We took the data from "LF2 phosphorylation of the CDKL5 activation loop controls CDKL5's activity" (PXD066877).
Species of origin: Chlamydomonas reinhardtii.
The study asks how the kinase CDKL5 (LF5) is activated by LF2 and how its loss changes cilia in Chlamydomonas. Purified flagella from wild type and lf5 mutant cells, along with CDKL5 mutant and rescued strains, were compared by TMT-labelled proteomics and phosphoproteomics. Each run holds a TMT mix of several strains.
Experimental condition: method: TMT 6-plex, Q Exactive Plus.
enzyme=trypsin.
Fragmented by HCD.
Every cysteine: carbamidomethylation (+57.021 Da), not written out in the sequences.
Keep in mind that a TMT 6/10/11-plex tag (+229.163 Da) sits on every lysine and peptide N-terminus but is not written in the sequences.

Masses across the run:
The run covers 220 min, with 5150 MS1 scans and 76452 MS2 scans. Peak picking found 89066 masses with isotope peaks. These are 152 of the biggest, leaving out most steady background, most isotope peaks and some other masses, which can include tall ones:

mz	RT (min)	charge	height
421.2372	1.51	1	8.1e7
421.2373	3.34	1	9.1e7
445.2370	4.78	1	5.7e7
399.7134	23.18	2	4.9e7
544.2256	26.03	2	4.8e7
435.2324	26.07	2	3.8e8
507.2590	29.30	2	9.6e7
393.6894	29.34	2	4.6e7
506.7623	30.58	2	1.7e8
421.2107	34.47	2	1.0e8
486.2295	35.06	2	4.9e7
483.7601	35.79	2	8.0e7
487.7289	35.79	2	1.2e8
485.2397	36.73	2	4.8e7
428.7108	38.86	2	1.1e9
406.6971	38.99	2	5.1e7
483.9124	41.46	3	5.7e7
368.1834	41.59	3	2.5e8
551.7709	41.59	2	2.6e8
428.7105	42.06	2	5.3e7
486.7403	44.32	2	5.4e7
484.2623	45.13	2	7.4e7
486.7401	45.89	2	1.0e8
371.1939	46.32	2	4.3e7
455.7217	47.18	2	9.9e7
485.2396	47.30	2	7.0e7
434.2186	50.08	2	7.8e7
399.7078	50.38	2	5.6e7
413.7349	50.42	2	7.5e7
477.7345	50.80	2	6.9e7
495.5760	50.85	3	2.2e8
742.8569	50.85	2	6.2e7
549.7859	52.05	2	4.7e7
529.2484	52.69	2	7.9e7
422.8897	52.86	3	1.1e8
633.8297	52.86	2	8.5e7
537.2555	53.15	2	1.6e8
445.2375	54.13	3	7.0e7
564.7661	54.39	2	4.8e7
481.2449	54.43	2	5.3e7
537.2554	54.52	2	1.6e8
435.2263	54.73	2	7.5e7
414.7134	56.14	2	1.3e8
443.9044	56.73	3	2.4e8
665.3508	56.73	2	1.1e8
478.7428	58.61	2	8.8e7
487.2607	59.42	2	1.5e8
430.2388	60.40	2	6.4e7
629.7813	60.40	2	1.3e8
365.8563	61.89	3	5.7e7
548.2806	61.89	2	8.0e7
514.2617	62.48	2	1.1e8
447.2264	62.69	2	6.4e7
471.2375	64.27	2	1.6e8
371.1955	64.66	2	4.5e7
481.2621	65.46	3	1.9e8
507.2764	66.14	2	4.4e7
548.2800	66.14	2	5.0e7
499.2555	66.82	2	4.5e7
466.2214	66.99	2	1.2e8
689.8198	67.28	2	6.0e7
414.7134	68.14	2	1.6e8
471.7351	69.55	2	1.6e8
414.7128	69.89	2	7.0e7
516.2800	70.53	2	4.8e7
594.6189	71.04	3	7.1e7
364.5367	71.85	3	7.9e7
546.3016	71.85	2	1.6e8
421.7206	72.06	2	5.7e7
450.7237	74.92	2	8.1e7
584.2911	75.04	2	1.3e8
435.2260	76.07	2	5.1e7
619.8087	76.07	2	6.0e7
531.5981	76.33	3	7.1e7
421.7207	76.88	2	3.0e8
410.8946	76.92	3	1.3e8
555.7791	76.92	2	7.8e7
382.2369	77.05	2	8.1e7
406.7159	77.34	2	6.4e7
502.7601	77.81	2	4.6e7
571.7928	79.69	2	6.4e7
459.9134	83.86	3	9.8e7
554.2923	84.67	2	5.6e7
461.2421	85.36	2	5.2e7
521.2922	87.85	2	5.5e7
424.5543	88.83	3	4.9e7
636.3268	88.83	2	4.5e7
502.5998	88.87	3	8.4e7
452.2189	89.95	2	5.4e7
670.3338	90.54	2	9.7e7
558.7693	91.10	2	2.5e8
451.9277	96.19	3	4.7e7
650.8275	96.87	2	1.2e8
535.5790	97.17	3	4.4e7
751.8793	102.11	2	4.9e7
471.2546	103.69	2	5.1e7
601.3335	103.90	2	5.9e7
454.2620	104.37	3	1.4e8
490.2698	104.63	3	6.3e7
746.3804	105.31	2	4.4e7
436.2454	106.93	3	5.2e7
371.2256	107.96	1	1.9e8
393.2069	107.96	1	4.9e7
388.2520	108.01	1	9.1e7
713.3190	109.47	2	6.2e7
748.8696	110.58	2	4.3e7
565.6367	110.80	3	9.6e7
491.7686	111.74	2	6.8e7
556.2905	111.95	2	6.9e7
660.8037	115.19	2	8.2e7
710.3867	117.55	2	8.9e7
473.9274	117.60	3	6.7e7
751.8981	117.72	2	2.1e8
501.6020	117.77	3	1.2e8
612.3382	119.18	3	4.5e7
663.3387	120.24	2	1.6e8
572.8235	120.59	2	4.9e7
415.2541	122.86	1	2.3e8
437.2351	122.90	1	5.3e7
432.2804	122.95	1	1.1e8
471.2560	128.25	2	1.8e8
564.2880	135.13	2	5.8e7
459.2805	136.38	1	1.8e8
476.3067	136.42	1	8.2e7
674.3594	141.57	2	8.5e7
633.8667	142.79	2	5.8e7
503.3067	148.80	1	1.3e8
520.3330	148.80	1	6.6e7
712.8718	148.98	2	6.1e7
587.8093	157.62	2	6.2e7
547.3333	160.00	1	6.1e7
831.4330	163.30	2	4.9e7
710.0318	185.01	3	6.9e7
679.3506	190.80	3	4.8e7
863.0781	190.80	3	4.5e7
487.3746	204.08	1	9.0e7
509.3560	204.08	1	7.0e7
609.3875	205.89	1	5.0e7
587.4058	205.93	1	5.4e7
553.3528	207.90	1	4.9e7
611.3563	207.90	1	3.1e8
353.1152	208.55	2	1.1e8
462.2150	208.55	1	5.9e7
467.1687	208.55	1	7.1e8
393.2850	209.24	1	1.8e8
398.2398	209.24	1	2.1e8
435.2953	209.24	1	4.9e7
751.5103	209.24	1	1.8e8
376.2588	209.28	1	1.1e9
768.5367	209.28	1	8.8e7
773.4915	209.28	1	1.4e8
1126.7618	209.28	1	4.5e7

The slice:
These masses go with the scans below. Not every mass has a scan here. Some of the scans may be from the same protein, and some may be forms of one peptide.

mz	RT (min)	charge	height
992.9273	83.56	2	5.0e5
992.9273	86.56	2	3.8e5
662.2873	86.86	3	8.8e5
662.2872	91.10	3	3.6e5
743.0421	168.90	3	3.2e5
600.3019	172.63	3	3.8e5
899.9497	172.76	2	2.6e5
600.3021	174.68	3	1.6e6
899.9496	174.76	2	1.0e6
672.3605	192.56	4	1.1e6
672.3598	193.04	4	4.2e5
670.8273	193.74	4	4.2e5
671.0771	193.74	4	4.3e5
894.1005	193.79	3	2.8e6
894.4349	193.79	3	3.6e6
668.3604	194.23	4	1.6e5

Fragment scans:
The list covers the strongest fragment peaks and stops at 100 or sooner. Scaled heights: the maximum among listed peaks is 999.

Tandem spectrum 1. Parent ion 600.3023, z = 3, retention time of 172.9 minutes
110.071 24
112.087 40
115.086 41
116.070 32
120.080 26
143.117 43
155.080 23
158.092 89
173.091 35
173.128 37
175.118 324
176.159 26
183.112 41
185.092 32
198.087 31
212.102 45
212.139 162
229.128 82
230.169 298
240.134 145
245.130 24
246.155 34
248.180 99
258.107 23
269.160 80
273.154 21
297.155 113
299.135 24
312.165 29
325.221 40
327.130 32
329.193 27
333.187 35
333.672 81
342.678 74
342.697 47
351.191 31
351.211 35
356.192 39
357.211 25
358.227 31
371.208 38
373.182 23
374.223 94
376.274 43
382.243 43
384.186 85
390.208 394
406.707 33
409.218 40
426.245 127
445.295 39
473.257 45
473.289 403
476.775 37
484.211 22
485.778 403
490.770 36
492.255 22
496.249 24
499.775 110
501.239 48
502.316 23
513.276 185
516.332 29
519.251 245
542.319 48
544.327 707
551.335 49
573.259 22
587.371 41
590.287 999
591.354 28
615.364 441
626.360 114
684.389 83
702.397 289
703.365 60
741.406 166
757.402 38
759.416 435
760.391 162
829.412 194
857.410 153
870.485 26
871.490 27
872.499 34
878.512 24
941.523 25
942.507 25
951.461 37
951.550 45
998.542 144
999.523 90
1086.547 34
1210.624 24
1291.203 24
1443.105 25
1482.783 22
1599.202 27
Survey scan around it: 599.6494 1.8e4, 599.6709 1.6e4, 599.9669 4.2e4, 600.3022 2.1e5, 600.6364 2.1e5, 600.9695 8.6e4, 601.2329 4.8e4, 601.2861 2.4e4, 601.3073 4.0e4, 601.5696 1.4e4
Rank 1: GSVAASGLS(ph)GIAEGSAR
P(correct): 99%
Source protein: Cilia- and flagella-associated protein 69 ARM repeats domain-containing protein (CHLRE_03g168200v5, A0A2K3DWV9)
Annotated peaks: 175.12 y1 | 246.16 y2 | 333.19 y3 | 390.21 y4 | 519.25 y5 | 590.29 y6 | 703.37 y7 | 760.39 y8 | 374.22 b2 | 473.29 b3 | 544.33 b4 | 615.36 b5 | 702.40 b6 | 759.42 b7 | 872.50 b8 | 158.09 y1-NH3 | 229.13 y2-NH3 | 373.18 y4-NH3 | 501.24 y5-H2O | 573.26 y6-NH3 | 829.41 y9-H3PO4 | 999.52 y11-H3PO4 | 1086.55 y12-H3PO4 | 684.39 b6-H2O | 741.41 b7-H2O | 941.52 b9-H3PO4 | 998.54 b10-H3PO4 | 445.30 a3 | 516.33 a4 | 587.37 a5 | 258.11 internal-AEG | 112.09 imm(R-NH3) | 230.17 whole tag

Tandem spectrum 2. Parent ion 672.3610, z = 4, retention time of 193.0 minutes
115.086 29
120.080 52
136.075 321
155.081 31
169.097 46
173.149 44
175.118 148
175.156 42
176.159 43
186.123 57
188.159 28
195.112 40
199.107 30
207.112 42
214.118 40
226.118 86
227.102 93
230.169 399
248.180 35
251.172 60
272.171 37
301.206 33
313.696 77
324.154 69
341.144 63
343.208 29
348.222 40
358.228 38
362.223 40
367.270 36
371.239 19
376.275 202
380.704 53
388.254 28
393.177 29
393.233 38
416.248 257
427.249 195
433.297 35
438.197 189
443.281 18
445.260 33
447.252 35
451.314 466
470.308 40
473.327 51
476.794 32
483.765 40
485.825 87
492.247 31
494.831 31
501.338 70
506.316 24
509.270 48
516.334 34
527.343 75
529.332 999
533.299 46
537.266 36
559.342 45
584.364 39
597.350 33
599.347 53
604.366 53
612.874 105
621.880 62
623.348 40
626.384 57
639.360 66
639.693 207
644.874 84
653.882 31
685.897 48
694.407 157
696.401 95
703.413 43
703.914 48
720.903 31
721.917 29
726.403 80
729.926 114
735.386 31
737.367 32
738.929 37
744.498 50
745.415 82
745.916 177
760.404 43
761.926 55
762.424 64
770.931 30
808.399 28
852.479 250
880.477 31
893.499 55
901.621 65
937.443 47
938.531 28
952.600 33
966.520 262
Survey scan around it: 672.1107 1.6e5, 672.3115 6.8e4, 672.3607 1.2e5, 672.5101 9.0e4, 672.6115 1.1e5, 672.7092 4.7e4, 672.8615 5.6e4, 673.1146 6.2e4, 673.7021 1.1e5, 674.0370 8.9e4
Rank 1: WLPPENVAYGNM(ox)S(ph)PAKK picked at isotope +1
P(correct): 99%
Source protein: Cilia- and flagella-associated protein 69 ARM repeats domain-containing protein (CHLRE_03g168200v5, A0A2K3DWV9)
Annotated peaks: 376.28 y1 | 367.27 y2++ | 901.62 y4 | 451.31 y4++ | 416.25 b1 | 529.33 b2 | 626.38 b3 | 852.48 b5 | 966.52 b6 | 485.83 y5-H3PO4++ | 559.34 y6-H3PO4++ | 644.87 y8-H3PO4++ | 726.40 y9-H3PO4++ | 761.93 y10-H3PO4++ | 388.25 a1 | 501.34 a2 | 938.53 a6 | 169.10 internal-PA | 186.12 internal-NV-CO | 195.11 internal-PP | 199.11 internal-PE-CO | 214.12 internal-NV | 227.10 internal-PE | 324.15 internal-PPE | 341.14 internal-PEN | 438.20 internal-PPEN | 537.27 internal-PPENV | 136.08 imm(Y) | 230.17 whole tag | 762.42 y10-H3PO4++ M+1

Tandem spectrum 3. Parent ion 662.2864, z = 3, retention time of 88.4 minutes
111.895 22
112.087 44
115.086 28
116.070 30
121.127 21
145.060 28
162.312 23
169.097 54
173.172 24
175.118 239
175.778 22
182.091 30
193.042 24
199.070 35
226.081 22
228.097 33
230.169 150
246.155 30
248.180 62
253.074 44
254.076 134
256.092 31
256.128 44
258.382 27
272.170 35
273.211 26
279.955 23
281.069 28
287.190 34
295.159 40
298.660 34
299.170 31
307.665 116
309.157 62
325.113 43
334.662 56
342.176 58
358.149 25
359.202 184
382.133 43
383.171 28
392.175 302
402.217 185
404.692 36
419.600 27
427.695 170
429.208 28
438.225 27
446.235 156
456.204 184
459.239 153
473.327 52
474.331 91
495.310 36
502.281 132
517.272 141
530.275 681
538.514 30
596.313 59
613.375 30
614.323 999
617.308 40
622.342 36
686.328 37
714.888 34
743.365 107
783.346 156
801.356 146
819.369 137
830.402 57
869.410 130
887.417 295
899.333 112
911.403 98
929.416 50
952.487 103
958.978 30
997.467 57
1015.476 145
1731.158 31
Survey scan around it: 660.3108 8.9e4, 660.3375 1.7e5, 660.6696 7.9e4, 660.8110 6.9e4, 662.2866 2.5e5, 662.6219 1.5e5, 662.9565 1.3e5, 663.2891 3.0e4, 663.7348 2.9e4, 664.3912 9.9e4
Rank 1: GDGASS(ph)DAGAGSEPASPSR
P(correct): 99%
Source protein: Cilia- and flagella-associated protein 69 ARM repeats domain-containing protein (CHLRE_03g168200v5, A0A2K3DWV9)
Annotated peaks: 175.12 y1 | 359.20 y3 | 446.24 y4 | 517.27 y5 | 614.32 y6 | 307.67 y6++ | 743.37 y7 | 830.40 y8 | 887.42 y9 | 1015.48 y11 | 287.19 b1 | 402.22 b2 | 459.24 b3 | 530.28 b4 | 617.31 b5 | 899.33 b7 | 342.18 y3-NH3 | 429.21 y4-NH3 | 596.31 y6-H2O | 298.66 y6-H2O++ | 869.41 y9-H2O | 997.47 y11-H2O | 686.33 b6-H3PO4 | 801.36 b7-H3PO4 | 929.42 b9-H3PO4 | 502.28 a4 | 145.06 internal-GS | 169.10 internal-PA | 256.13 internal-PAS | 112.09 imm(R-NH3) | 230.17 whole tag

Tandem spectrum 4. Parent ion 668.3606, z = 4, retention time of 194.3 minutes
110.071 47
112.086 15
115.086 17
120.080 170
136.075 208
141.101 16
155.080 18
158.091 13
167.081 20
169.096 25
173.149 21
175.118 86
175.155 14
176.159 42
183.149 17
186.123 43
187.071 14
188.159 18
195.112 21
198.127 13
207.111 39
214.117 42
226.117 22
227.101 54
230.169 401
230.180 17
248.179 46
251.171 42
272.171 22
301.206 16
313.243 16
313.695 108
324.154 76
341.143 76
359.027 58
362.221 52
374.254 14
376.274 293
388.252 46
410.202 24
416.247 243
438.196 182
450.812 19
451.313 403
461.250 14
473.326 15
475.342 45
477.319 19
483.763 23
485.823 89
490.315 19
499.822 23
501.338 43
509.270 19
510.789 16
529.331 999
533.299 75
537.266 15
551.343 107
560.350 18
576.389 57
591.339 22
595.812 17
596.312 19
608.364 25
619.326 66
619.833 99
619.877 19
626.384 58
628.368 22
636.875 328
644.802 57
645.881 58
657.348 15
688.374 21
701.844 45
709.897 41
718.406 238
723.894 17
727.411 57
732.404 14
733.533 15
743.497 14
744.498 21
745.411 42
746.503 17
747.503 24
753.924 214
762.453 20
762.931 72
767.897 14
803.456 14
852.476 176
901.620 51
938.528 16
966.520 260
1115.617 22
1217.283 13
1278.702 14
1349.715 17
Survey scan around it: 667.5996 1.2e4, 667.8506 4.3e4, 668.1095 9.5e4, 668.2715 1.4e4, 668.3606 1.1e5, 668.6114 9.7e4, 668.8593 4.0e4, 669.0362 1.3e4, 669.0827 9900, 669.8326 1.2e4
Rank 1: WLPPENVAYGNMS(ph)PAKK picked at isotope +1
P(correct): 98%
Source protein: Cilia- and flagella-associated protein 69 ARM repeats domain-containing protein (CHLRE_03g168200v5, A0A2K3DWV9)
Annotated peaks: 376.27 y1 | 733.53 y2 | 901.62 y4 | 451.31 y4++ | 657.35 y7++ | 416.25 b1 | 529.33 b2 | 626.38 b3 | 852.48 b5 | 966.52 b6 | 485.82 y5-H3PO4++ | 551.34 y6-H3PO4++ | 636.88 y8-H3PO4++ | 718.41 y9-H3PO4++ | 753.92 y10-H3PO4++ | 803.46 y11-H3PO4++ | 388.25 a1 | 501.34 a2 | 938.53 a6 | 141.10 internal-PA-CO | 169.10 internal-PA | 186.12 internal-NV-CO | 195.11 internal-PP | 214.12 internal-NV | 227.10 internal-PE | 324.15 internal-PPE | 341.14 internal-PEN | 438.20 internal-PPEN | 537.27 internal-PPENV | 136.08 imm(Y) | 230.17 whole tag

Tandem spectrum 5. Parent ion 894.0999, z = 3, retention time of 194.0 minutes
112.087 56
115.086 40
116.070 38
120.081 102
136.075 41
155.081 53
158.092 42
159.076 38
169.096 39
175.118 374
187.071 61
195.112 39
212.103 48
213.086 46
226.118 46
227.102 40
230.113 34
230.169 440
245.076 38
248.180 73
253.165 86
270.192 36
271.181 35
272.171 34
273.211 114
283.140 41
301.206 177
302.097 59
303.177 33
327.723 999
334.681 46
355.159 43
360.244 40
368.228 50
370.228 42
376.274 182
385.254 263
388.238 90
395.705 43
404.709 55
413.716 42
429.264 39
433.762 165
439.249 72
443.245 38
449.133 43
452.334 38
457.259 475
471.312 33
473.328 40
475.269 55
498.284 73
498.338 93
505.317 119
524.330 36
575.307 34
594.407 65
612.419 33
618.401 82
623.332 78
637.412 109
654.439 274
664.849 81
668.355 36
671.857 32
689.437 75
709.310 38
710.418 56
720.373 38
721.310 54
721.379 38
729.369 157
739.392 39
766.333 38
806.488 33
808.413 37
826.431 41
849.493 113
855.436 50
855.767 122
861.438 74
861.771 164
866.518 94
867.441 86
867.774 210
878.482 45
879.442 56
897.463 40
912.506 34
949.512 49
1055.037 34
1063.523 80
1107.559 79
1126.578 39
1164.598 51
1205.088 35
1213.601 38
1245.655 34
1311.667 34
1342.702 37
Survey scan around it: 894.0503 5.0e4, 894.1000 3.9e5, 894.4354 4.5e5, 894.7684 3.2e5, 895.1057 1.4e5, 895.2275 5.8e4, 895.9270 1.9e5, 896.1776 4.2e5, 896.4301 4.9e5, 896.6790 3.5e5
Rank 1: ASS(ph)PGGASALDEFGEEPDIRPLR
P(correct): 98%
Source protein: Cilia- and flagella-associated protein 69 ARM repeats domain-containing protein (CHLRE_03g168200v5, A0A2K3DWV9)
Annotated peaks: 175.12 y1 | 385.25 y3 | 271.18 y4++ | 654.44 y5 | 327.72 y5++ | 866.52 y7 | 433.76 y7++ | 498.28 y8++ | 664.85 y11++ | 729.37 y12++ | 1063.52 y20++ | 301.21 b1 | 388.24 b2 | 709.31 b5 | 766.33 b6 | 158.09 y1-NH3 | 270.19 y2-H2O | 368.23 y3-NH3 | 524.33 y4-NH3 | 637.41 y5-NH3 | 849.49 y7-NH3 | 1164.60 y10-NH3 | 1311.67 y11-NH3 | 370.23 b2-H2O | 457.26 b3-H3PO4 | 668.36 b6-H3PO4 | 739.39 b7-H3PO4 | 897.46 b9-H3PO4 | 273.21 a1 | 360.24 a2 | 861.44 precursor-H3PO4+++ | 155.08 internal-PG | 159.08 internal-AS | 187.07 internal-GE | 212.10 internal-PGG | 213.09 internal-PD | 227.10 internal-EP | 230.11 internal-ASA | 245.08 internal-DE | 283.14 internal-PGGA | 112.09 imm(R-NH3) | 120.08 imm(F) | 230.17 whole tag | 861.77 precursor-H3PO4+++ M+1

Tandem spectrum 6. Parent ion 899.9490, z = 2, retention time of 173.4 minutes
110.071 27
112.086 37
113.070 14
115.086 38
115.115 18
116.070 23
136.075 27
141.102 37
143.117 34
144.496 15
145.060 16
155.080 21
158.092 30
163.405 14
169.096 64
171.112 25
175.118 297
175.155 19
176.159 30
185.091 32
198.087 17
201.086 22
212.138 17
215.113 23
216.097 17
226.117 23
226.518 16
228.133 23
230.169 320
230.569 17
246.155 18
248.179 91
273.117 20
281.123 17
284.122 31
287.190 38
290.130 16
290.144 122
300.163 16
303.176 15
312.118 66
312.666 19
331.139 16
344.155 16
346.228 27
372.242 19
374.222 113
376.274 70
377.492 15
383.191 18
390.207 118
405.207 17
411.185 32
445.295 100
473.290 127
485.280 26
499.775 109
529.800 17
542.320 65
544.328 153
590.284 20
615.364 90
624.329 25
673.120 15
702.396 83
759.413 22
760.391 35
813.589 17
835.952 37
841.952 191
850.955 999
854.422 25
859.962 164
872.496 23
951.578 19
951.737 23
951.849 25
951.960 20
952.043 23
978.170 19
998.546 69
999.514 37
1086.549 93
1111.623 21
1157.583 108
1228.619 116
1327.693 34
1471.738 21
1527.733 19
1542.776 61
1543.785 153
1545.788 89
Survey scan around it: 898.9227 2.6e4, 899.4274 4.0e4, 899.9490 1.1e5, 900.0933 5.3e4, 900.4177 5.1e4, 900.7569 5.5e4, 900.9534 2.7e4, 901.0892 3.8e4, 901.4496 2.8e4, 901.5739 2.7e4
Same neutral mass as scan 1, in a different charge state and at about the same time. The peaks in common include scan 1's b6, b7, b8, y1, y2, y4, y6 and y8.
Rank 1: GSVAASGLS(ph)GIAEGSAR
P(correct): 99%
Source protein: Cilia- and flagella-associated protein 69 ARM repeats domain-containing protein (CHLRE_03g168200v5, A0A2K3DWV9)
Annotated peaks: 175.12 y1 | 246.16 y2 | 390.21 y4 | 590.28 y6 | 760.39 y8 | 287.19 b1 | 374.22 b2 | 473.29 b3 | 544.33 b4 | 615.36 b5 | 702.40 b6 | 759.41 b7 | 872.50 b8 | 158.09 y1-NH3 | 999.51 y11-H3PO4 | 1086.55 y12-H3PO4 | 1157.58 y13-H3PO4 | 1228.62 y14-H3PO4 | 1327.69 y15-H3PO4 | 998.55 b10-H3PO4 | 1111.62 b11-H3PO4 | 346.23 a2 | 445.30 a3 | 850.96 precursor-H3PO4++ | 143.12 internal-VA-CO | 145.06 internal-SG | 171.11 internal-VA | 198.09 internal-ASG-H2O | 201.09 internal-AE | 216.10 internal-ASG | 112.09 imm(R-NH3) | 230.17 whole tag

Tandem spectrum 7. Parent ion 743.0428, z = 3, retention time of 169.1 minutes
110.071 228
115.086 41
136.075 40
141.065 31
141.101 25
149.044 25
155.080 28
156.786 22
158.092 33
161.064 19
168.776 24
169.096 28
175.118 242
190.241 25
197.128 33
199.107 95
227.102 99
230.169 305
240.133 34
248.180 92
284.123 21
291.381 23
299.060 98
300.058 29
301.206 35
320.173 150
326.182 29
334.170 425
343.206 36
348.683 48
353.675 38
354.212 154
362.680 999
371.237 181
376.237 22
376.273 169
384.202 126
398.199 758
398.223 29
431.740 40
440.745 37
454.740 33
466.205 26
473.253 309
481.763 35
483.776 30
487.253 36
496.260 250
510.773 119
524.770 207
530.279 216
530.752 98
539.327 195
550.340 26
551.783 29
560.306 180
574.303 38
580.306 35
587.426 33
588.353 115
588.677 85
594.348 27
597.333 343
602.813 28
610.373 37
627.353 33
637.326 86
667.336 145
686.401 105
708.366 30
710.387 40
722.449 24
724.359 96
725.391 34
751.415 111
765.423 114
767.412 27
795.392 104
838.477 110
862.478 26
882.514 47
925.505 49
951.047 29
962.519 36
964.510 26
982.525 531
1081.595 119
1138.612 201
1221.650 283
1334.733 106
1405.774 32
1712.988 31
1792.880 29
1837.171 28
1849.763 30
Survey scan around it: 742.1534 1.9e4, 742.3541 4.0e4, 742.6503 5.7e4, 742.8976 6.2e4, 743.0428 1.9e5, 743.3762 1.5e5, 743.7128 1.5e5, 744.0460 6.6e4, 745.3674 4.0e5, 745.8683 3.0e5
Rank 1: AGN(deam)GHGALT(ph)GVGSLQPEPVR
P(correct): 90%
Source protein: Cilia- and flagella-associated protein 69 ARM repeats domain-containing protein (CHLRE_03g168200v5, A0A2K3DWV9)
Annotated peaks: 175.12 y1 | 371.24 y3 | 597.33 y5 | 725.39 y6 | 838.48 y7 | 925.51 y8 | 982.53 y9 | 1081.60 y10 | 1138.61 y11 | 301.21 b1 | 473.25 b3 | 530.28 b4 | 667.34 b5 | 334.17 b5++ | 724.36 b6 | 362.68 b6++ | 795.39 b7 | 398.20 b7++ | 454.74 b8++ | 158.09 y1-NH3 | 354.21 y3-NH3 | 580.31 y5-NH3 | 708.37 y6-NH3 | 964.51 y9-H2O | 1221.65 y12-H3PO4 | 1334.73 y13-H3PO4 | 1405.77 y14-H3PO4 | 353.68 b6-H2O++ | 496.26 b9-H3PO4++ | 524.77 b10-H3PO4++ | 574.30 b11-H3PO4++ | 602.81 b12-H3PO4++ | 197.13 internal-PV | 199.11 internal-PE-CO | 227.10 internal-PE | 110.07 imm(H) | 230.17 whole tag

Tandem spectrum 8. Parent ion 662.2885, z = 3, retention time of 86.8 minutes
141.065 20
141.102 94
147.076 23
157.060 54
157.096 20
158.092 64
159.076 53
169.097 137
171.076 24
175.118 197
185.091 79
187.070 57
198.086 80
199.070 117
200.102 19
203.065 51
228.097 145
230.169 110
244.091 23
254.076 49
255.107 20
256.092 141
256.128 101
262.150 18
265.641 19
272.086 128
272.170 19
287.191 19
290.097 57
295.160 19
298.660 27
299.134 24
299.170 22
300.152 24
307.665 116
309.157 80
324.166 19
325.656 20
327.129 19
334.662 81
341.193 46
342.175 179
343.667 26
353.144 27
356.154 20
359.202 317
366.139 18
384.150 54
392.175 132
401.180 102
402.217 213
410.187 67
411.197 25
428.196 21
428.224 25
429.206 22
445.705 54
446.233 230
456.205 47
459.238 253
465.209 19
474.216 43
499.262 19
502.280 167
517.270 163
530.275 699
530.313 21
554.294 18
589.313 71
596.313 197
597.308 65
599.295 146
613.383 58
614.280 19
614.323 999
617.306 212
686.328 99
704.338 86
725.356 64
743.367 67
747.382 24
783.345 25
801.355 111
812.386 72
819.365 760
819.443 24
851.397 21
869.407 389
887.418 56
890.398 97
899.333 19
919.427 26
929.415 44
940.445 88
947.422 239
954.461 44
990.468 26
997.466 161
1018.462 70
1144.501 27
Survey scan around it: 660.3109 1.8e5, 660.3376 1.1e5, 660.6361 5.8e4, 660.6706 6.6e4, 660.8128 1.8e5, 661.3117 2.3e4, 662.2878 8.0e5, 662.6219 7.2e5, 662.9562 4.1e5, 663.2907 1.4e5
Same precursor as scan 3, but 2 min earlier. A modification may sit on another residue here, which would move the fragments between the two sites. Recurring here: scan 3's b5, y1, y3, y4, y5, y6, y6++ and y7.
Rank 1: GDGASSDAGAGS(ph)EPASPSR
P(correct): 99%
Source protein: Cilia- and flagella-associated protein 69 ARM repeats domain-containing protein (CHLRE_03g168200v5, A0A2K3DWV9)
Annotated peaks: 175.12 y1 | 262.15 y2 | 359.20 y3 | 446.23 y4 | 517.27 y5 | 614.32 y6 | 307.67 y6++ | 743.37 y7 | 287.19 b1 | 402.22 b2 | 459.24 b3 | 530.28 b4 | 617.31 b5 | 704.34 b6 | 819.37 b7 | 890.40 b8 | 947.42 b9 | 1018.46 b10 | 158.09 y1-NH3 | 341.19 y3-H2O | 342.18 y3-NH3 | 428.22 y4-H2O | 429.21 y4-NH3 | 499.26 y5-H2O | 596.31 y6-H2O | 298.66 y6-H2O++ | 725.36 y7-H2O | 812.39 y8-H3PO4 | 869.41 y9-H3PO4 | 940.45 y10-H3PO4 | 997.47 y11-H3PO4 | 599.30 b5-H2O | 686.33 b6-H2O | 801.36 b7-H2O | 929.42 b9-H2O | 1144.50 b12-H3PO4 | 502.28 a4 | 589.31 a5 | 919.43 a9 | 990.47 a10 | 141.07 internal-AS-H2O | 141.10 internal-PA-CO | 157.10 internal-SP-CO | 159.08 internal-AS | 169.10 internal-PA | 185.09 internal-SP | 187.07 internal-DA | 200.10 internal-AGA | 203.07 internal-SD | 244.09 internal-DGA | 256.13 internal-PAS | 272.09 internal-SSD-H2O | 290.10 internal-SSD | 230.17 whole tag

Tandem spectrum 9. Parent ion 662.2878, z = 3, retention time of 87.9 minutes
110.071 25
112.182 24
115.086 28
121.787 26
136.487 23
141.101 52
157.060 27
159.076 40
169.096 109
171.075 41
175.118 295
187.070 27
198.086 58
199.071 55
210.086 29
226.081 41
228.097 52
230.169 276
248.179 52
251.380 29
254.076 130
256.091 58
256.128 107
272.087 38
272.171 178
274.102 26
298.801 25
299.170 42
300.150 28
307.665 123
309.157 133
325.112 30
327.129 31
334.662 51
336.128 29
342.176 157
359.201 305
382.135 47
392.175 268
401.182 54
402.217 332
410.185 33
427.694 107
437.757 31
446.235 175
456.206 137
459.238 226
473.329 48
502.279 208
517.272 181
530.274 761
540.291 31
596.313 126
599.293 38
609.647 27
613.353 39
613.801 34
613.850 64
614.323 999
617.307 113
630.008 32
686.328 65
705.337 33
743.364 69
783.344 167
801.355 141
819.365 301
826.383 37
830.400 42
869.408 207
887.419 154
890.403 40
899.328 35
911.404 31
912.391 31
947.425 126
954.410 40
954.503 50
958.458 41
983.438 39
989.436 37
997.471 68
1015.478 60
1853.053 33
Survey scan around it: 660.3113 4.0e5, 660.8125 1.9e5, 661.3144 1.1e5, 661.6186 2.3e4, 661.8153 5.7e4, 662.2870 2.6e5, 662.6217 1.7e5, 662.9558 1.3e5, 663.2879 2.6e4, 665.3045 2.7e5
Same precursor as scan 8. A modification may sit on another residue here, which would move the fragments between the two sites. The peaks in common include that scan's b5, y1, y3, y4, y5, y6, y6++ and y7.
Rank 1: GDGASS(ph)DAGAGSEPASPSR
P(correct): 85%
Next best: GDGASSDAGAGS(ph)EPASPSR (10%)
Source protein: Cilia- and flagella-associated protein 69 ARM repeats domain-containing protein (CHLRE_03g168200v5, A0A2K3DWV9)
Annotated peaks (first sequence): 175.12 y1 | 359.20 y3 | 446.24 y4 | 517.27 y5 | 614.32 y6 | 307.67 y6++ | 743.36 y7 | 830.40 y8 | 887.42 y9 | 958.46 y10 | 1015.48 y11 | 402.22 b2 | 459.24 b3 | 530.27 b4 | 617.31 b5 | 899.33 b7 | 342.18 y3-NH3 | 596.31 y6-H2O | 869.41 y9-H2O | 997.47 y11-H2O | 599.29 b5-H2O | 686.33 b6-H3PO4 | 801.36 b7-H3PO4 | 502.28 a4 | 141.10 internal-PA-CO | 159.08 internal-AS | 169.10 internal-PA | 187.07 internal-DA | 256.09 internal-GSE-H2O | 256.13 internal-PAS | 274.10 internal-GSE | 230.17 whole tag

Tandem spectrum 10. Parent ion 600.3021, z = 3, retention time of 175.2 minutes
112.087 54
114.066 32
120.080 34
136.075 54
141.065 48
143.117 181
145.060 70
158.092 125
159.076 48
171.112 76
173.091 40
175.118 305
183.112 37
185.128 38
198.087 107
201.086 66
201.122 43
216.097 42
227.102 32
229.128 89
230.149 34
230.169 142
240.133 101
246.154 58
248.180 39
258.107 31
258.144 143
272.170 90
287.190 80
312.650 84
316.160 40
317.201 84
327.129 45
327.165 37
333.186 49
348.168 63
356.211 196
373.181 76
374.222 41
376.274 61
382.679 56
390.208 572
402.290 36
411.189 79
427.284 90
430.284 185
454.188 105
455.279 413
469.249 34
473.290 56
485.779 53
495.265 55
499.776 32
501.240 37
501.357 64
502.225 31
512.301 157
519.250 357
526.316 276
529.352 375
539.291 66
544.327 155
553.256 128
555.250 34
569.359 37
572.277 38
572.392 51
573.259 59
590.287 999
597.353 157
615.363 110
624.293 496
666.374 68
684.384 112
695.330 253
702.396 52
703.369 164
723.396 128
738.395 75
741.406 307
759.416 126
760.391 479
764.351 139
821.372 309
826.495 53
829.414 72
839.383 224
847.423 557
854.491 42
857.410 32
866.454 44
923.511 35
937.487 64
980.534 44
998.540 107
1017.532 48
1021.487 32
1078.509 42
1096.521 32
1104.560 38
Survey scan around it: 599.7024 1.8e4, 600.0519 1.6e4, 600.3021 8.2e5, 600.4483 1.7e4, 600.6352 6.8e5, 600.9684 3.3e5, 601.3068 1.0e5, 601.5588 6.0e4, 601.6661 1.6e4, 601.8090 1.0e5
The same precursor as scan 1, but 2 min later. A modification may sit on another residue here, which would move the fragments between the two sites. Recurring here: that scan's y1, y2, y3, y4, y5, y6, y7 and y8.
Rank 1: GS(ph)VAASGLSGIAEGSAR
P(correct): 99%
Source protein: Cilia- and flagella-associated protein 69 ARM repeats domain-containing protein (CHLRE_03g168200v5, A0A2K3DWV9)
Annotated peaks: 175.12 y1 | 246.15 y2 | 333.19 y3 | 390.21 y4 | 519.25 y5 | 590.29 y6 | 703.37 y7 | 760.39 y8 | 847.42 y9 | 1017.53 y11 | 1104.56 y12 | 287.19 b1 | 454.19 b2 | 553.26 b3 | 624.29 b4 | 695.33 b5 | 839.38 b7 | 1096.52 b10 | 158.09 y1-NH3 | 229.13 y2-NH3 | 316.16 y3-NH3 | 373.18 y4-NH3 | 501.24 y5-H2O | 502.23 y5-NH3 | 572.28 y6-H2O | 573.26 y6-NH3 | 829.41 y9-H2O | 356.21 b2-H3PO4 | 455.28 b3-H3PO4 | 526.32 b4-H3PO4 | 597.35 b5-H3PO4 | 684.38 b6-H3PO4 | 764.35 b6-H2O | 741.41 b7-H3PO4 | 821.37 b7-H2O | 854.49 b8-H3PO4 | 1021.49 b9-H2O | 998.54 b10-H3PO4 | 1078.51 b10-H2O | 141.07 internal-AS-H2O | 143.12 internal-VA-CO | 145.06 internal-SG | 159.08 internal-AS | 171.11 internal-VA | 173.09 internal-AE-CO | 183.11 internal-LS-H2O | 185.13 internal-IA | 198.09 internal-ASG-H2O | 201.09 internal-AE | 201.12 internal-LS | 216.10 internal-ASG | 240.13 internal-SGL-H2O | 258.11 internal-AEG | 258.14 internal-SGL | 112.09 imm(R-NH3) | 230.17 whole tag

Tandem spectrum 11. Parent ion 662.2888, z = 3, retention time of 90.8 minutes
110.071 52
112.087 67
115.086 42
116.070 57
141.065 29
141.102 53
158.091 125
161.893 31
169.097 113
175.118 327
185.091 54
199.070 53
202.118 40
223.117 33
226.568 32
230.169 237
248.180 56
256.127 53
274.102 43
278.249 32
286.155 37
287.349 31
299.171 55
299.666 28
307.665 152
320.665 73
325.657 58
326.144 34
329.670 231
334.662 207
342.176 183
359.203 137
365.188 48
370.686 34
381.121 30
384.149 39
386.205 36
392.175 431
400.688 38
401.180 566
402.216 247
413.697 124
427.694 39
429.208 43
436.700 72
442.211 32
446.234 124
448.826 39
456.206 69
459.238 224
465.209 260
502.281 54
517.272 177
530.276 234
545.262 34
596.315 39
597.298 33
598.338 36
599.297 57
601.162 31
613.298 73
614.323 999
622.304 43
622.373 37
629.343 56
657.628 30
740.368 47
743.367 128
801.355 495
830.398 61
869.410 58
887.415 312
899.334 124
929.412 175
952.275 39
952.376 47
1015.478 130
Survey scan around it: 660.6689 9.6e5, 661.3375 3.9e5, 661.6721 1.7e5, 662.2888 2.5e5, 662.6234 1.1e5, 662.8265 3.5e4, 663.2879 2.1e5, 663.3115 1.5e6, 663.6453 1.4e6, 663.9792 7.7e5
The same precursor as scan 8, but 4 min later. A modification may sit on another residue here, which would move the fragments between the two sites. The peaks in common include that scan's b4, y1, y3, y4, y5, y6, y6++ and y7.
Rank 1: GDGAS(ph)SDAGAGSEPASPSR
P(correct): 60%
Next best: GDGASS(ph)DAGAGSEPASPSR (35%)
Source protein: Cilia- and flagella-associated protein 69 ARM repeats domain-containing protein (CHLRE_03g168200v5, A0A2K3DWV9)
Annotated peaks (first sequence): 175.12 y1 | 359.20 y3 | 446.23 y4 | 517.27 y5 | 614.32 y6 | 307.67 y6++ | 743.37 y7 | 830.40 y8 | 887.42 y9 | 1015.48 y11 | 402.22 b2 | 459.24 b3 | 530.28 b4 | 899.33 b7 | 158.09 y1-NH3 | 342.18 y3-NH3 | 429.21 y4-NH3 | 596.32 y6-H2O | 597.30 y6-NH3 | 869.41 y9-H2O | 599.30 b5-H3PO4 | 801.36 b7-H3PO4 | 929.41 b9-H3PO4 | 502.28 a4 | 141.10 internal-PA-CO | 169.10 internal-PA | 185.09 internal-SP | 256.13 internal-PAS | 274.10 internal-SDA | 112.09 imm(R-NH3) | 230.17 whole tag

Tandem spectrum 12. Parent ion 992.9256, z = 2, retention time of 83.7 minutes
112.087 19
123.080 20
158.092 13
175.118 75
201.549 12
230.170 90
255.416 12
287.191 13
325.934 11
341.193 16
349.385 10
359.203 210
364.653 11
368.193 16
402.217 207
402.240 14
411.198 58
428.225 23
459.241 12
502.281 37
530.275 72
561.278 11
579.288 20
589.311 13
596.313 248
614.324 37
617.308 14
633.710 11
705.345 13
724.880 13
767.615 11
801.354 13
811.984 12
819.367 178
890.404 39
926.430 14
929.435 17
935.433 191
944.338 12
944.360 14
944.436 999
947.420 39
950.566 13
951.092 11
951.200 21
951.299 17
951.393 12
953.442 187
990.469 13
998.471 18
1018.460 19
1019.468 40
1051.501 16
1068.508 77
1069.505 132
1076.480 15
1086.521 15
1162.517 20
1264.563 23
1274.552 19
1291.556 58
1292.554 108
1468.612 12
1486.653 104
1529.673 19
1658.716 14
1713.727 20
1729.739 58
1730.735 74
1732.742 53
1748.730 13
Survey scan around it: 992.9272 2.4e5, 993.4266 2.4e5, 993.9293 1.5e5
Same neutral mass as scan 3, at another charge, but 5 min earlier. A modification may sit on another residue here, which would move the fragments between the two sites. Recurring here: scan 3's b1, b2, b3, b4, b5, y1 and y3.
Rank 1: GDGASSDAGAGSEPAS(ph)PSR
P(correct): 98%
Source protein: Cilia- and flagella-associated protein 69 ARM repeats domain-containing protein (CHLRE_03g168200v5, A0A2K3DWV9)
Annotated peaks: 175.12 y1 | 359.20 y3 | 287.19 b1 | 402.22 b2 | 459.24 b3 | 530.28 b4 | 617.31 b5 | 819.37 b7 | 890.40 b8 | 947.42 b9 | 1018.46 b10 | 1162.52 b12 | 1291.56 b13 | 158.09 y1-NH3 | 341.19 y3-H2O | 428.23 y4-H3PO4 | 596.31 y6-H3PO4 | 1068.51 y12-H3PO4 | 801.35 b7-H2O | 502.28 a4 | 589.31 a5 | 990.47 a10 | 112.09 imm(R-NH3) | 230.17 whole tag

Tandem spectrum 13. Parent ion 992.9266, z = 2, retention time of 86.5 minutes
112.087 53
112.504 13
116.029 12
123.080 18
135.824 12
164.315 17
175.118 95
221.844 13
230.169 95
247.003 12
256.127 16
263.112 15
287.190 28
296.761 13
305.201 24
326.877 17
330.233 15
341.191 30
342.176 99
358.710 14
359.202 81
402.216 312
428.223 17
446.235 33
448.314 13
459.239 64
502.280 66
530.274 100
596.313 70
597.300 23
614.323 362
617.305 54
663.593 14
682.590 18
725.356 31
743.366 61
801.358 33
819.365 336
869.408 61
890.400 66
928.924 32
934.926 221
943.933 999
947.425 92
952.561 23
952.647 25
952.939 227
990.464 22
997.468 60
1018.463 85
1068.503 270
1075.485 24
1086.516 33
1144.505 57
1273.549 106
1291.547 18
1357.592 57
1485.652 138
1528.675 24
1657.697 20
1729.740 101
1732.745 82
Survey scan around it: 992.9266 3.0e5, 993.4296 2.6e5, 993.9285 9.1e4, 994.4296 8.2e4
Same neutral mass as scan 3, in a different charge state, but 2 min earlier. A modification may sit on another residue here, which would move the fragments between the two sites. Shared peaks include scan 3's b3, b4, b5, y1, y3, y4, y6 and y7.
Rank 1: GDGASSDAGAGS(ph)EPASPSR
P(correct): 99%
Source protein: Cilia- and flagella-associated protein 69 ARM repeats domain-containing protein (CHLRE_03g168200v5, A0A2K3DWV9)
Annotated peaks: 175.12 y1 | 359.20 y3 | 446.24 y4 | 614.32 y6 | 743.37 y7 | 287.19 b1 | 402.22 b2 | 459.24 b3 | 530.27 b4 | 617.31 b5 | 819.37 b7 | 890.40 b8 | 947.43 b9 | 1018.46 b10 | 1075.49 b11 | 341.19 y3-H2O | 342.18 y3-NH3 | 428.22 y4-H2O | 596.31 y6-H2O | 597.30 y6-NH3 | 725.36 y7-H2O | 869.41 y9-H3PO4 | 997.47 y11-H3PO4 | 1068.50 y12-H3PO4 | 1357.59 y15-H3PO4 | 1485.65 y17-H3PO4 | 801.36 b7-H2O | 1144.51 b12-H3PO4 | 1273.55 b13-H3PO4 | 1528.68 b16-H3PO4 | 502.28 a4 | 990.46 a10 | 943.93 precursor-H3PO4++ | 256.13 internal-PAS | 112.09 imm(R-NH3) | 230.17 whole tag

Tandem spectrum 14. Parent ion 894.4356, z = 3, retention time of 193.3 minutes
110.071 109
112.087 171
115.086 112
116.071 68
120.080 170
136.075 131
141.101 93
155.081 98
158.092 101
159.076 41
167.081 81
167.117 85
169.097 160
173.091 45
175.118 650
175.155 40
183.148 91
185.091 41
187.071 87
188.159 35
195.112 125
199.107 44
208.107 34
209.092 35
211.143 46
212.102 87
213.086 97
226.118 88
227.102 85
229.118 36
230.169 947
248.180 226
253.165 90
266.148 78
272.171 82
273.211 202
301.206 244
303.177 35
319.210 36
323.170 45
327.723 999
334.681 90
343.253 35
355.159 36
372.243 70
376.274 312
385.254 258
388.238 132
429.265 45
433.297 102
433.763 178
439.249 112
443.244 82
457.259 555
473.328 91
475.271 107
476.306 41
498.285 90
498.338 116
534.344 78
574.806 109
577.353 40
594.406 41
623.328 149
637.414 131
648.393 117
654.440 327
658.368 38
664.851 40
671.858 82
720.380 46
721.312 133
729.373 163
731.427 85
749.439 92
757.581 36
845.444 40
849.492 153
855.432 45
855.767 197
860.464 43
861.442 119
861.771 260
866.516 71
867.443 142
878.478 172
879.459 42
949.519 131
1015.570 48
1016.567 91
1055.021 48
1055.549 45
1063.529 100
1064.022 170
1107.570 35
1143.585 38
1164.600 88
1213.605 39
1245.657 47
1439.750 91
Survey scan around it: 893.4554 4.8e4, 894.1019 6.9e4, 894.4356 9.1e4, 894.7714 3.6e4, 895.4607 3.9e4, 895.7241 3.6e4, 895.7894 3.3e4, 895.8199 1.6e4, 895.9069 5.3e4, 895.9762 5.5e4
Rank 1: ASS(ph)PGGASALDEFGEEPDIRPLR picked at isotope +1
P(correct): 85%
Next best: another sequence or form (15%)
Source protein: Cilia- and flagella-associated protein 69 ARM repeats domain-containing protein (CHLRE_03g168200v5, A0A2K3DWV9)
Annotated peaks: 175.12 y1 | 385.25 y3 | 654.44 y5 | 327.72 y5++ | 866.52 y7 | 433.76 y7++ | 498.29 y8++ | 664.85 y11++ | 729.37 y12++ | 1063.53 y20++ | 301.21 b1 | 388.24 b2 | 158.09 y1-NH3 | 637.41 y5-NH3 | 319.21 y5-NH3++ | 849.49 y7-NH3 | 1107.57 y9-NH3 | 1164.60 y10-NH3 | 1055.02 y20-NH3++ | 457.26 b3-H3PO4 | 273.21 a1 | 861.44 precursor-H3PO4+++ | 155.08 internal-PG | 159.08 internal-AS | 183.15 internal-PL-CO | 185.09 internal-PD-CO | 187.07 internal-GE | 199.11 internal-EP-CO | 209.09 internal-EP-H2O | 211.14 internal-PL | 212.10 internal-PGG | 213.09 internal-PD | 227.10 internal-EP | 229.12 internal-LD | 112.09 imm(R-NH3) | 120.08 imm(F) | 230.17 whole tag | 861.77 precursor-H3PO4+++ M+1 | 1064.02 y20++ M+1

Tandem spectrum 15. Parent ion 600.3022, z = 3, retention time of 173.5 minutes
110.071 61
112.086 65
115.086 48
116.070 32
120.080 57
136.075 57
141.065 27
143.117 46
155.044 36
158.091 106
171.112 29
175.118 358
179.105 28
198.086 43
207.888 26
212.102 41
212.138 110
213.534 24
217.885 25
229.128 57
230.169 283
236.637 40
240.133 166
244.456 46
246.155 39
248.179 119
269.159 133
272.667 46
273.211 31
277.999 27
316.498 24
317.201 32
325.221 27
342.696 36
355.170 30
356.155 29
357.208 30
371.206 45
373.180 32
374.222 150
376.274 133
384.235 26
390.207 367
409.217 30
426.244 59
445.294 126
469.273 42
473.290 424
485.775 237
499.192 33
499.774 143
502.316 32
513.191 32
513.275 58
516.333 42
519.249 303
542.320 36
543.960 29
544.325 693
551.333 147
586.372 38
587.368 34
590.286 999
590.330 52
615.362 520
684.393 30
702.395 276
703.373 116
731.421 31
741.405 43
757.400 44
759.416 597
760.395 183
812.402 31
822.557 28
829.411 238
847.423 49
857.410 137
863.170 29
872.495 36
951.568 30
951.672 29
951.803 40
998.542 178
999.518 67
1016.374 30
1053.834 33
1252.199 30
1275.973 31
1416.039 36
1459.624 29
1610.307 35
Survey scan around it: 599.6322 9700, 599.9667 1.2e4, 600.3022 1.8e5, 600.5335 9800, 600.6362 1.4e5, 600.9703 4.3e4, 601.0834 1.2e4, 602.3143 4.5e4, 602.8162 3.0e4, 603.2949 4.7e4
The same precursor as scan 1. Shared peaks include that scan's b8, y1, y2, y4, y5, y6, y7 and y8.
Rank 1: GSVAASGLS(ph)GIAEGSAR
P(correct): 99%
Source protein: Cilia- and flagella-associated protein 69 ARM repeats domain-containing protein (CHLRE_03g168200v5, A0A2K3DWV9)
Annotated peaks: 175.12 y1 | 246.16 y2 | 390.21 y4 | 519.25 y5 | 590.29 y6 | 703.37 y7 | 760.40 y8 | 374.22 b2 | 473.29 b3 | 544.33 b4 | 615.36 b5 | 702.40 b6 | 759.42 b7 | 872.50 b8 | 158.09 y1-NH3 | 229.13 y2-NH3 | 373.18 y4-NH3 | 829.41 y9-H3PO4 | 999.52 y11-H3PO4 | 741.41 b7-H2O | 998.54 b10-H3PO4 | 445.29 a3 | 516.33 a4 | 587.37 a5 | 731.42 a7 | 143.12 internal-VA-CO | 171.11 internal-VA | 112.09 imm(R-NH3) | 230.17 whole tag

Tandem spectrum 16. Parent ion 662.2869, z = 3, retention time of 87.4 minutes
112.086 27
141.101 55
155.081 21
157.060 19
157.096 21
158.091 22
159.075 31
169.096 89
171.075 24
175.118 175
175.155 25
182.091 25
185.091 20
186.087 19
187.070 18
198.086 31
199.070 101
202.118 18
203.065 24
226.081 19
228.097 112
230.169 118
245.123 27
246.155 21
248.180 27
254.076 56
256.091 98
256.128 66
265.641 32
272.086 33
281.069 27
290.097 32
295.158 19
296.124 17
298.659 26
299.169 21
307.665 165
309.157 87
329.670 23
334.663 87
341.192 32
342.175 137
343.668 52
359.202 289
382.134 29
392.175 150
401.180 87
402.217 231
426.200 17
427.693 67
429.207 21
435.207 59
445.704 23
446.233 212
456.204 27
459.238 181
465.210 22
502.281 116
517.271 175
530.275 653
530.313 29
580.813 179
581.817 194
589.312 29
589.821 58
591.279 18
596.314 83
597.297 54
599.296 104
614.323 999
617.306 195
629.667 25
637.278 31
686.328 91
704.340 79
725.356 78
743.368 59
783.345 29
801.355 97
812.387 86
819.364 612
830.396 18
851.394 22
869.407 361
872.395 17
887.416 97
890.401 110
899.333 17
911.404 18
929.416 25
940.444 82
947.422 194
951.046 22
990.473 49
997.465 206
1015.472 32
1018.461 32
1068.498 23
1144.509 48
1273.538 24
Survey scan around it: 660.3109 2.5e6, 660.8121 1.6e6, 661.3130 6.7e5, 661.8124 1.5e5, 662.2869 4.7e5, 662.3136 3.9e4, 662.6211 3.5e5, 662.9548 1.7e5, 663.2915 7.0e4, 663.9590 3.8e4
The same neutral mass as scan 13, at another charge. Shared peaks include scan 13's b8, b9, b10, y1, y3, y4, y6 and y7.
Rank 1: GDGASSDAGAGS(ph)EPASPSR
P(correct): 99%
Source protein: Cilia- and flagella-associated protein 69 ARM repeats domain-containing protein (CHLRE_03g168200v5, A0A2K3DWV9)
Annotated peaks: 175.12 y1 | 359.20 y3 | 446.23 y4 | 517.27 y5 | 614.32 y6 | 307.67 y6++ | 743.37 y7 | 402.22 b2 | 459.24 b3 | 530.28 b4 | 617.31 b5 | 704.34 b6 | 819.36 b7 | 890.40 b8 | 947.42 b9 | 1018.46 b10 | 158.09 y1-NH3 | 245.12 y2-NH3 | 341.19 y3-H2O | 342.18 y3-NH3 | 429.21 y4-NH3 | 596.31 y6-H2O | 597.30 y6-NH3 | 298.66 y6-H2O++ | 725.36 y7-H2O | 812.39 y8-H3PO4 | 869.41 y9-H3PO4 | 435.21 y9-H3PO4++ | 940.44 y10-H3PO4 | 997.47 y11-H3PO4 | 1068.50 y12-H3PO4 | 599.30 b5-H2O | 686.33 b6-H2O | 801.36 b7-H2O | 872.40 b8-H2O | 929.42 b9-H2O | 1144.51 b12-H3PO4 | 1273.54 b13-H3PO4 | 502.28 a4 | 589.31 a5 | 141.10 internal-PA-CO | 157.10 internal-SP-CO | 159.08 internal-AS | 169.10 internal-PA | 185.09 internal-SP | 186.09 internal-GAG | 187.07 internal-DA | 203.07 internal-SD | 256.13 internal-PAS | 272.09 internal-SSD-H2O | 290.10 internal-SSD | 112.09 imm(R-NH3) | 230.17 whole tag

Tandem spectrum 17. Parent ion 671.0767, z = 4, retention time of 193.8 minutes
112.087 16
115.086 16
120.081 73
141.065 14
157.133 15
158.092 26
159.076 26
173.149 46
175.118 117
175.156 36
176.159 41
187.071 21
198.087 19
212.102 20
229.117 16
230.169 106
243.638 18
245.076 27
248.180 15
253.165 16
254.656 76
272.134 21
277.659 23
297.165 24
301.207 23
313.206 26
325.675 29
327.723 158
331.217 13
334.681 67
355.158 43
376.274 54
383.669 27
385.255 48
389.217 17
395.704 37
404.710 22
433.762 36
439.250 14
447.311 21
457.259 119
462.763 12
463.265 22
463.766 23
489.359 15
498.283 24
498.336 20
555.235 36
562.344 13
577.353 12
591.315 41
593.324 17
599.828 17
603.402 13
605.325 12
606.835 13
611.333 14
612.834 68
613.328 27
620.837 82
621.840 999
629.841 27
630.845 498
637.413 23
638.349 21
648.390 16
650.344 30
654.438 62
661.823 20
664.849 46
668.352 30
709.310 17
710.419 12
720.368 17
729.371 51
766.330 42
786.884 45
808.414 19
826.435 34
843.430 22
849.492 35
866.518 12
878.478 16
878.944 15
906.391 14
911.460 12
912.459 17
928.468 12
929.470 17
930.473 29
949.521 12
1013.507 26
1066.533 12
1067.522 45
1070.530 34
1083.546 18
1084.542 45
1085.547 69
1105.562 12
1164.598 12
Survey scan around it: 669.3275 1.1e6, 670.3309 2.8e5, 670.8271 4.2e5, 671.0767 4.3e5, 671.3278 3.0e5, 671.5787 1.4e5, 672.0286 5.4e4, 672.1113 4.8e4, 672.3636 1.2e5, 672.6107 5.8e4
Rank 1: ASS(ph)PGGASALDEFGEEPDIRPLR picked at isotope +1
P(correct): 70%
Next best: AS(ph)SPGGASALDEFGEEPDIRPLR picked at isotope +1 (25%)
Source protein: Cilia- and flagella-associated protein 69 ARM repeats domain-containing protein (CHLRE_03g168200v5, A0A2K3DWV9)
Annotated peaks (first sequence): 175.12 y1 | 385.26 y3 | 654.44 y5 | 327.72 y5++ | 866.52 y7 | 433.76 y7++ | 498.28 y8++ | 591.32 y10++ | 664.85 y11++ | 729.37 y12++ | 786.88 y13++ | 843.43 y14++ | 878.94 y15++ | 301.21 b1 | 555.24 b3 | 709.31 b5 | 766.33 b6 | 158.09 y1-NH3 | 637.41 y5-NH3 | 849.49 y7-NH3 | 1164.60 y10-NH3 | 720.37 y12-H2O++ | 457.26 b3-H3PO4 | 611.33 b5-H3PO4 | 668.35 b6-H3PO4 | 906.39 b8-H2O | 212.10 internal-PGG | 112.09 imm(R-NH3) | 120.08 imm(F) | 230.17 whole tag

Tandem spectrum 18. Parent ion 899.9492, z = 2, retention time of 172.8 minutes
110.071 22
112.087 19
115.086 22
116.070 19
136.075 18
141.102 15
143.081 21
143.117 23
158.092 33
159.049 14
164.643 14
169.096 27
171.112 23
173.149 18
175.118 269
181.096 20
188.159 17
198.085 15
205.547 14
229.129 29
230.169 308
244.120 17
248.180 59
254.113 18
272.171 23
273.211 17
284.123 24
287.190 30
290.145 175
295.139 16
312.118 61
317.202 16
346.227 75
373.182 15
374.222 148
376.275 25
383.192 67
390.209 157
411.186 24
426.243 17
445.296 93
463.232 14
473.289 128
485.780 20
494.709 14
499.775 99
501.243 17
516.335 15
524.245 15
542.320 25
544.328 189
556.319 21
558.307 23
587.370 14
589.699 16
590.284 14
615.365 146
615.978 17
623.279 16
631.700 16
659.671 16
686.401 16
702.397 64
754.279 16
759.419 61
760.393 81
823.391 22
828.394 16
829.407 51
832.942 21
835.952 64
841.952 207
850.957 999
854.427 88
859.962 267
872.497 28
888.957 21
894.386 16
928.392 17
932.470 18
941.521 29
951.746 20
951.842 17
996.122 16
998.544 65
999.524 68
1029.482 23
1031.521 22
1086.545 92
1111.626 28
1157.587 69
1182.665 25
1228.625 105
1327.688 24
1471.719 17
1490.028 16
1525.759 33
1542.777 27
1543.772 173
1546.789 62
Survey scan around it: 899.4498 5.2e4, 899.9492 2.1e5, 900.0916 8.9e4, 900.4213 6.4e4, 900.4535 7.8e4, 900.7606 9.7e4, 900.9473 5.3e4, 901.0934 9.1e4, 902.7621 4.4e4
The same precursor as scan 6. Recurring here: that scan's b5, b6, b7, b8, y1, y4, y6 and y8.
Rank 1: GSVAASGLS(ph)GIAEGSAR
P(correct): 99%
Source protein: Cilia- and flagella-associated protein 69 ARM repeats domain-containing protein (CHLRE_03g168200v5, A0A2K3DWV9)
Annotated peaks: 175.12 y1 | 390.21 y4 | 590.28 y6 | 760.39 y8 | 287.19 b1 | 374.22 b2 | 473.29 b3 | 544.33 b4 | 615.37 b5 | 702.40 b6 | 759.42 b7 | 872.50 b8 | 158.09 y1-NH3 | 229.13 y2-NH3 | 373.18 y4-NH3 | 501.24 y5-H2O | 829.41 y9-H3PO4 | 999.52 y11-H3PO4 | 1086.55 y12-H3PO4 | 1157.59 y13-H3PO4 | 1228.63 y14-H3PO4 | 1327.69 y15-H3PO4 | 941.52 b9-H3PO4 | 998.54 b10-H3PO4 | 1111.63 b11-H3PO4 | 1182.67 b12-H3PO4 | 346.23 a2 | 445.30 a3 | 516.34 a4 | 587.37 a5 | 850.96 precursor-H3PO4++ | 115.09 internal-AA-CO | 143.08 internal-AA | 143.12 internal-VA-CO | 171.11 internal-VA | 112.09 imm(R-NH3) | 230.17 whole tag

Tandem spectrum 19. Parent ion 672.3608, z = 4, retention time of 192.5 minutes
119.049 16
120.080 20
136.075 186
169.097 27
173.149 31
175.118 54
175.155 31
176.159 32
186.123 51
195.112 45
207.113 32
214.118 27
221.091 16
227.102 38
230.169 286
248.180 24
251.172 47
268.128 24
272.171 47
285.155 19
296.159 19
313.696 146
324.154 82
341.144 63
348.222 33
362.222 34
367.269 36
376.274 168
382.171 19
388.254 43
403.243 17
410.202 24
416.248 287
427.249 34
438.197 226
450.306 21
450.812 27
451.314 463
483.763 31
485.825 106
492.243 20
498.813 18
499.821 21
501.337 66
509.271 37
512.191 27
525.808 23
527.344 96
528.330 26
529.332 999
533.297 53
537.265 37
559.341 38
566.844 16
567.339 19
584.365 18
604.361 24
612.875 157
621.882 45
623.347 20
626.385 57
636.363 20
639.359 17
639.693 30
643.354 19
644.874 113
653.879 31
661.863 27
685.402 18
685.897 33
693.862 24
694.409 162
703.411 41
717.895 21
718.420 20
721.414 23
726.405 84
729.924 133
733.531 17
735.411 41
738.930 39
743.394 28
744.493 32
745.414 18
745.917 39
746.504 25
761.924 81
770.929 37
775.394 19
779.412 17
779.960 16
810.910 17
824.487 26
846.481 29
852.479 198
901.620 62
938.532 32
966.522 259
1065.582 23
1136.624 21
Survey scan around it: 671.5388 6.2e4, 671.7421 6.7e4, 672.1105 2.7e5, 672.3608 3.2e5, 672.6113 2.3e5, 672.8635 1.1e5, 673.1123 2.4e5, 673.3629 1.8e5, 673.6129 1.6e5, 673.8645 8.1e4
Rank 1: WLPPENVAYGNM(ox)S(ph)PAKK picked at isotope +1
P(correct): 99%
Source protein: Cilia- and flagella-associated protein 69 ARM repeats domain-containing protein (CHLRE_03g168200v5, A0A2K3DWV9)
Annotated peaks: 376.27 y1 | 733.53 y2 | 367.27 y2++ | 901.62 y4 | 451.31 y4++ | 693.86 y8++ | 775.39 y9++ | 810.91 y10++ | 416.25 b1 | 529.33 b2 | 626.39 b3 | 852.48 b5 | 966.52 b6 | 1065.58 b7 | 1136.62 b8 | 485.83 y5-H3PO4++ | 525.81 y5-H2O++ | 559.34 y6-H3PO4++ | 644.87 y8-H3PO4++ | 661.86 y8-CH4SO++ | 726.41 y9-H3PO4++ | 743.39 y9-CH4SO++ | 761.92 y10-H3PO4++ | 388.25 a1 | 501.34 a2 | 824.49 a5 | 938.53 a6 | 169.10 internal-PA | 186.12 internal-NV-CO | 195.11 internal-PP | 214.12 internal-NV | 221.09 internal-YG | 227.10 internal-PE | 285.16 internal-NVA | 324.15 internal-PPE | 341.14 internal-PEN | 438.20 internal-PPEN | 537.27 internal-PPENV | 136.08 imm(Y) | 230.17 whole tag

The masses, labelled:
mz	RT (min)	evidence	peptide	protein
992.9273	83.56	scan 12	GDGASSDAGAGSEPAS(ph)PSR	Cilia- and flagella-associated protein 69 ARM repeats domain-containing protein (A0A2K3DWV9)
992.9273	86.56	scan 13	GDGASSDAGAGS(ph)EPASPSR	Cilia- and flagella-associated protein 69 ARM repeats domain-containing protein (A0A2K3DWV9)
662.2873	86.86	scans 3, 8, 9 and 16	GDGASSDAGAGS(ph)EPASPSR	Cilia- and flagella-associated protein 69 ARM repeats domain-containing protein (A0A2K3DWV9)
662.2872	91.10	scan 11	GDGAS(ph)SDAGAGSEPASPSR (site uncertain)	Cilia- and flagella-associated protein 69 ARM repeats domain-containing protein (A0A2K3DWV9)
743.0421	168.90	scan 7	AGN(deam)GHGALT(ph)GVGSLQPEPVR	Cilia- and flagella-associated protein 69 ARM repeats domain-containing protein (A0A2K3DWV9)
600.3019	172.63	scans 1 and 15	GSVAASGLS(ph)GIAEGSAR	Cilia- and flagella-associated protein 69 ARM repeats domain-containing protein (A0A2K3DWV9)
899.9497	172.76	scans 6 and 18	GSVAASGLS(ph)GIAEGSAR	Cilia- and flagella-associated protein 69 ARM repeats domain-containing protein (A0A2K3DWV9)
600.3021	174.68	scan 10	GS(ph)VAASGLSGIAEGSAR	Cilia- and flagella-associated protein 69 ARM repeats domain-containing protein (A0A2K3DWV9)
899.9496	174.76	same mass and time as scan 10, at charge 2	GS(ph)VAASGLSGIAEGSAR	Cilia- and flagella-associated protein 69 ARM repeats domain-containing protein (A0A2K3DWV9)
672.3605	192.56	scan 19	WLPPENVAYGNM(ox)S(ph)PAKK picked at isotope +1	Cilia- and flagella-associated protein 69 ARM repeats domain-containing protein (A0A2K3DWV9)
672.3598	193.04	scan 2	WLPPENVAYGNM(ox)S(ph)PAKK picked at isotope +1	Cilia- and flagella-associated protein 69 ARM repeats domain-containing protein (A0A2K3DWV9)
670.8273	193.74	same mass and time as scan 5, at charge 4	ASS(ph)PGGASALDEFGEEPDIRPLR	Cilia- and flagella-associated protein 69 ARM repeats domain-containing protein (A0A2K3DWV9)
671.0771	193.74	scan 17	ASS(ph)PGGASALDEFGEEPDIRPLR picked at isotope +1 (site uncertain)	Cilia- and flagella-associated protein 69 ARM repeats domain-containing protein (A0A2K3DWV9)
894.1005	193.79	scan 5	ASS(ph)PGGASALDEFGEEPDIRPLR	Cilia- and flagella-associated protein 69 ARM repeats domain-containing protein (A0A2K3DWV9)
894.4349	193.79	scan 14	ASS(ph)PGGASALDEFGEEPDIRPLR picked at isotope +1	Cilia- and flagella-associated protein 69 ARM repeats domain-containing protein (A0A2K3DWV9)
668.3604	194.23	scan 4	WLPPENVAYGNMS(ph)PAKK picked at isotope +1	Cilia- and flagella-associated protein 69 ARM repeats domain-containing protein (A0A2K3DWV9)

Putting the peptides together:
- Scans 1, 2, 3, 4, 5, 6, 7, 8, 9, 10, 11, 12, 13, 14, 15, 16, 17, 18 and 19: 5 peptides of Cilia- and flagella-associated protein 69 ARM repeats domain-containing protein (CHLRE_03g168200v5, A0A2K3DWV9). These scans cover residues 378-413, 446-468, 733-752 and 915-931 of its 1102 residues.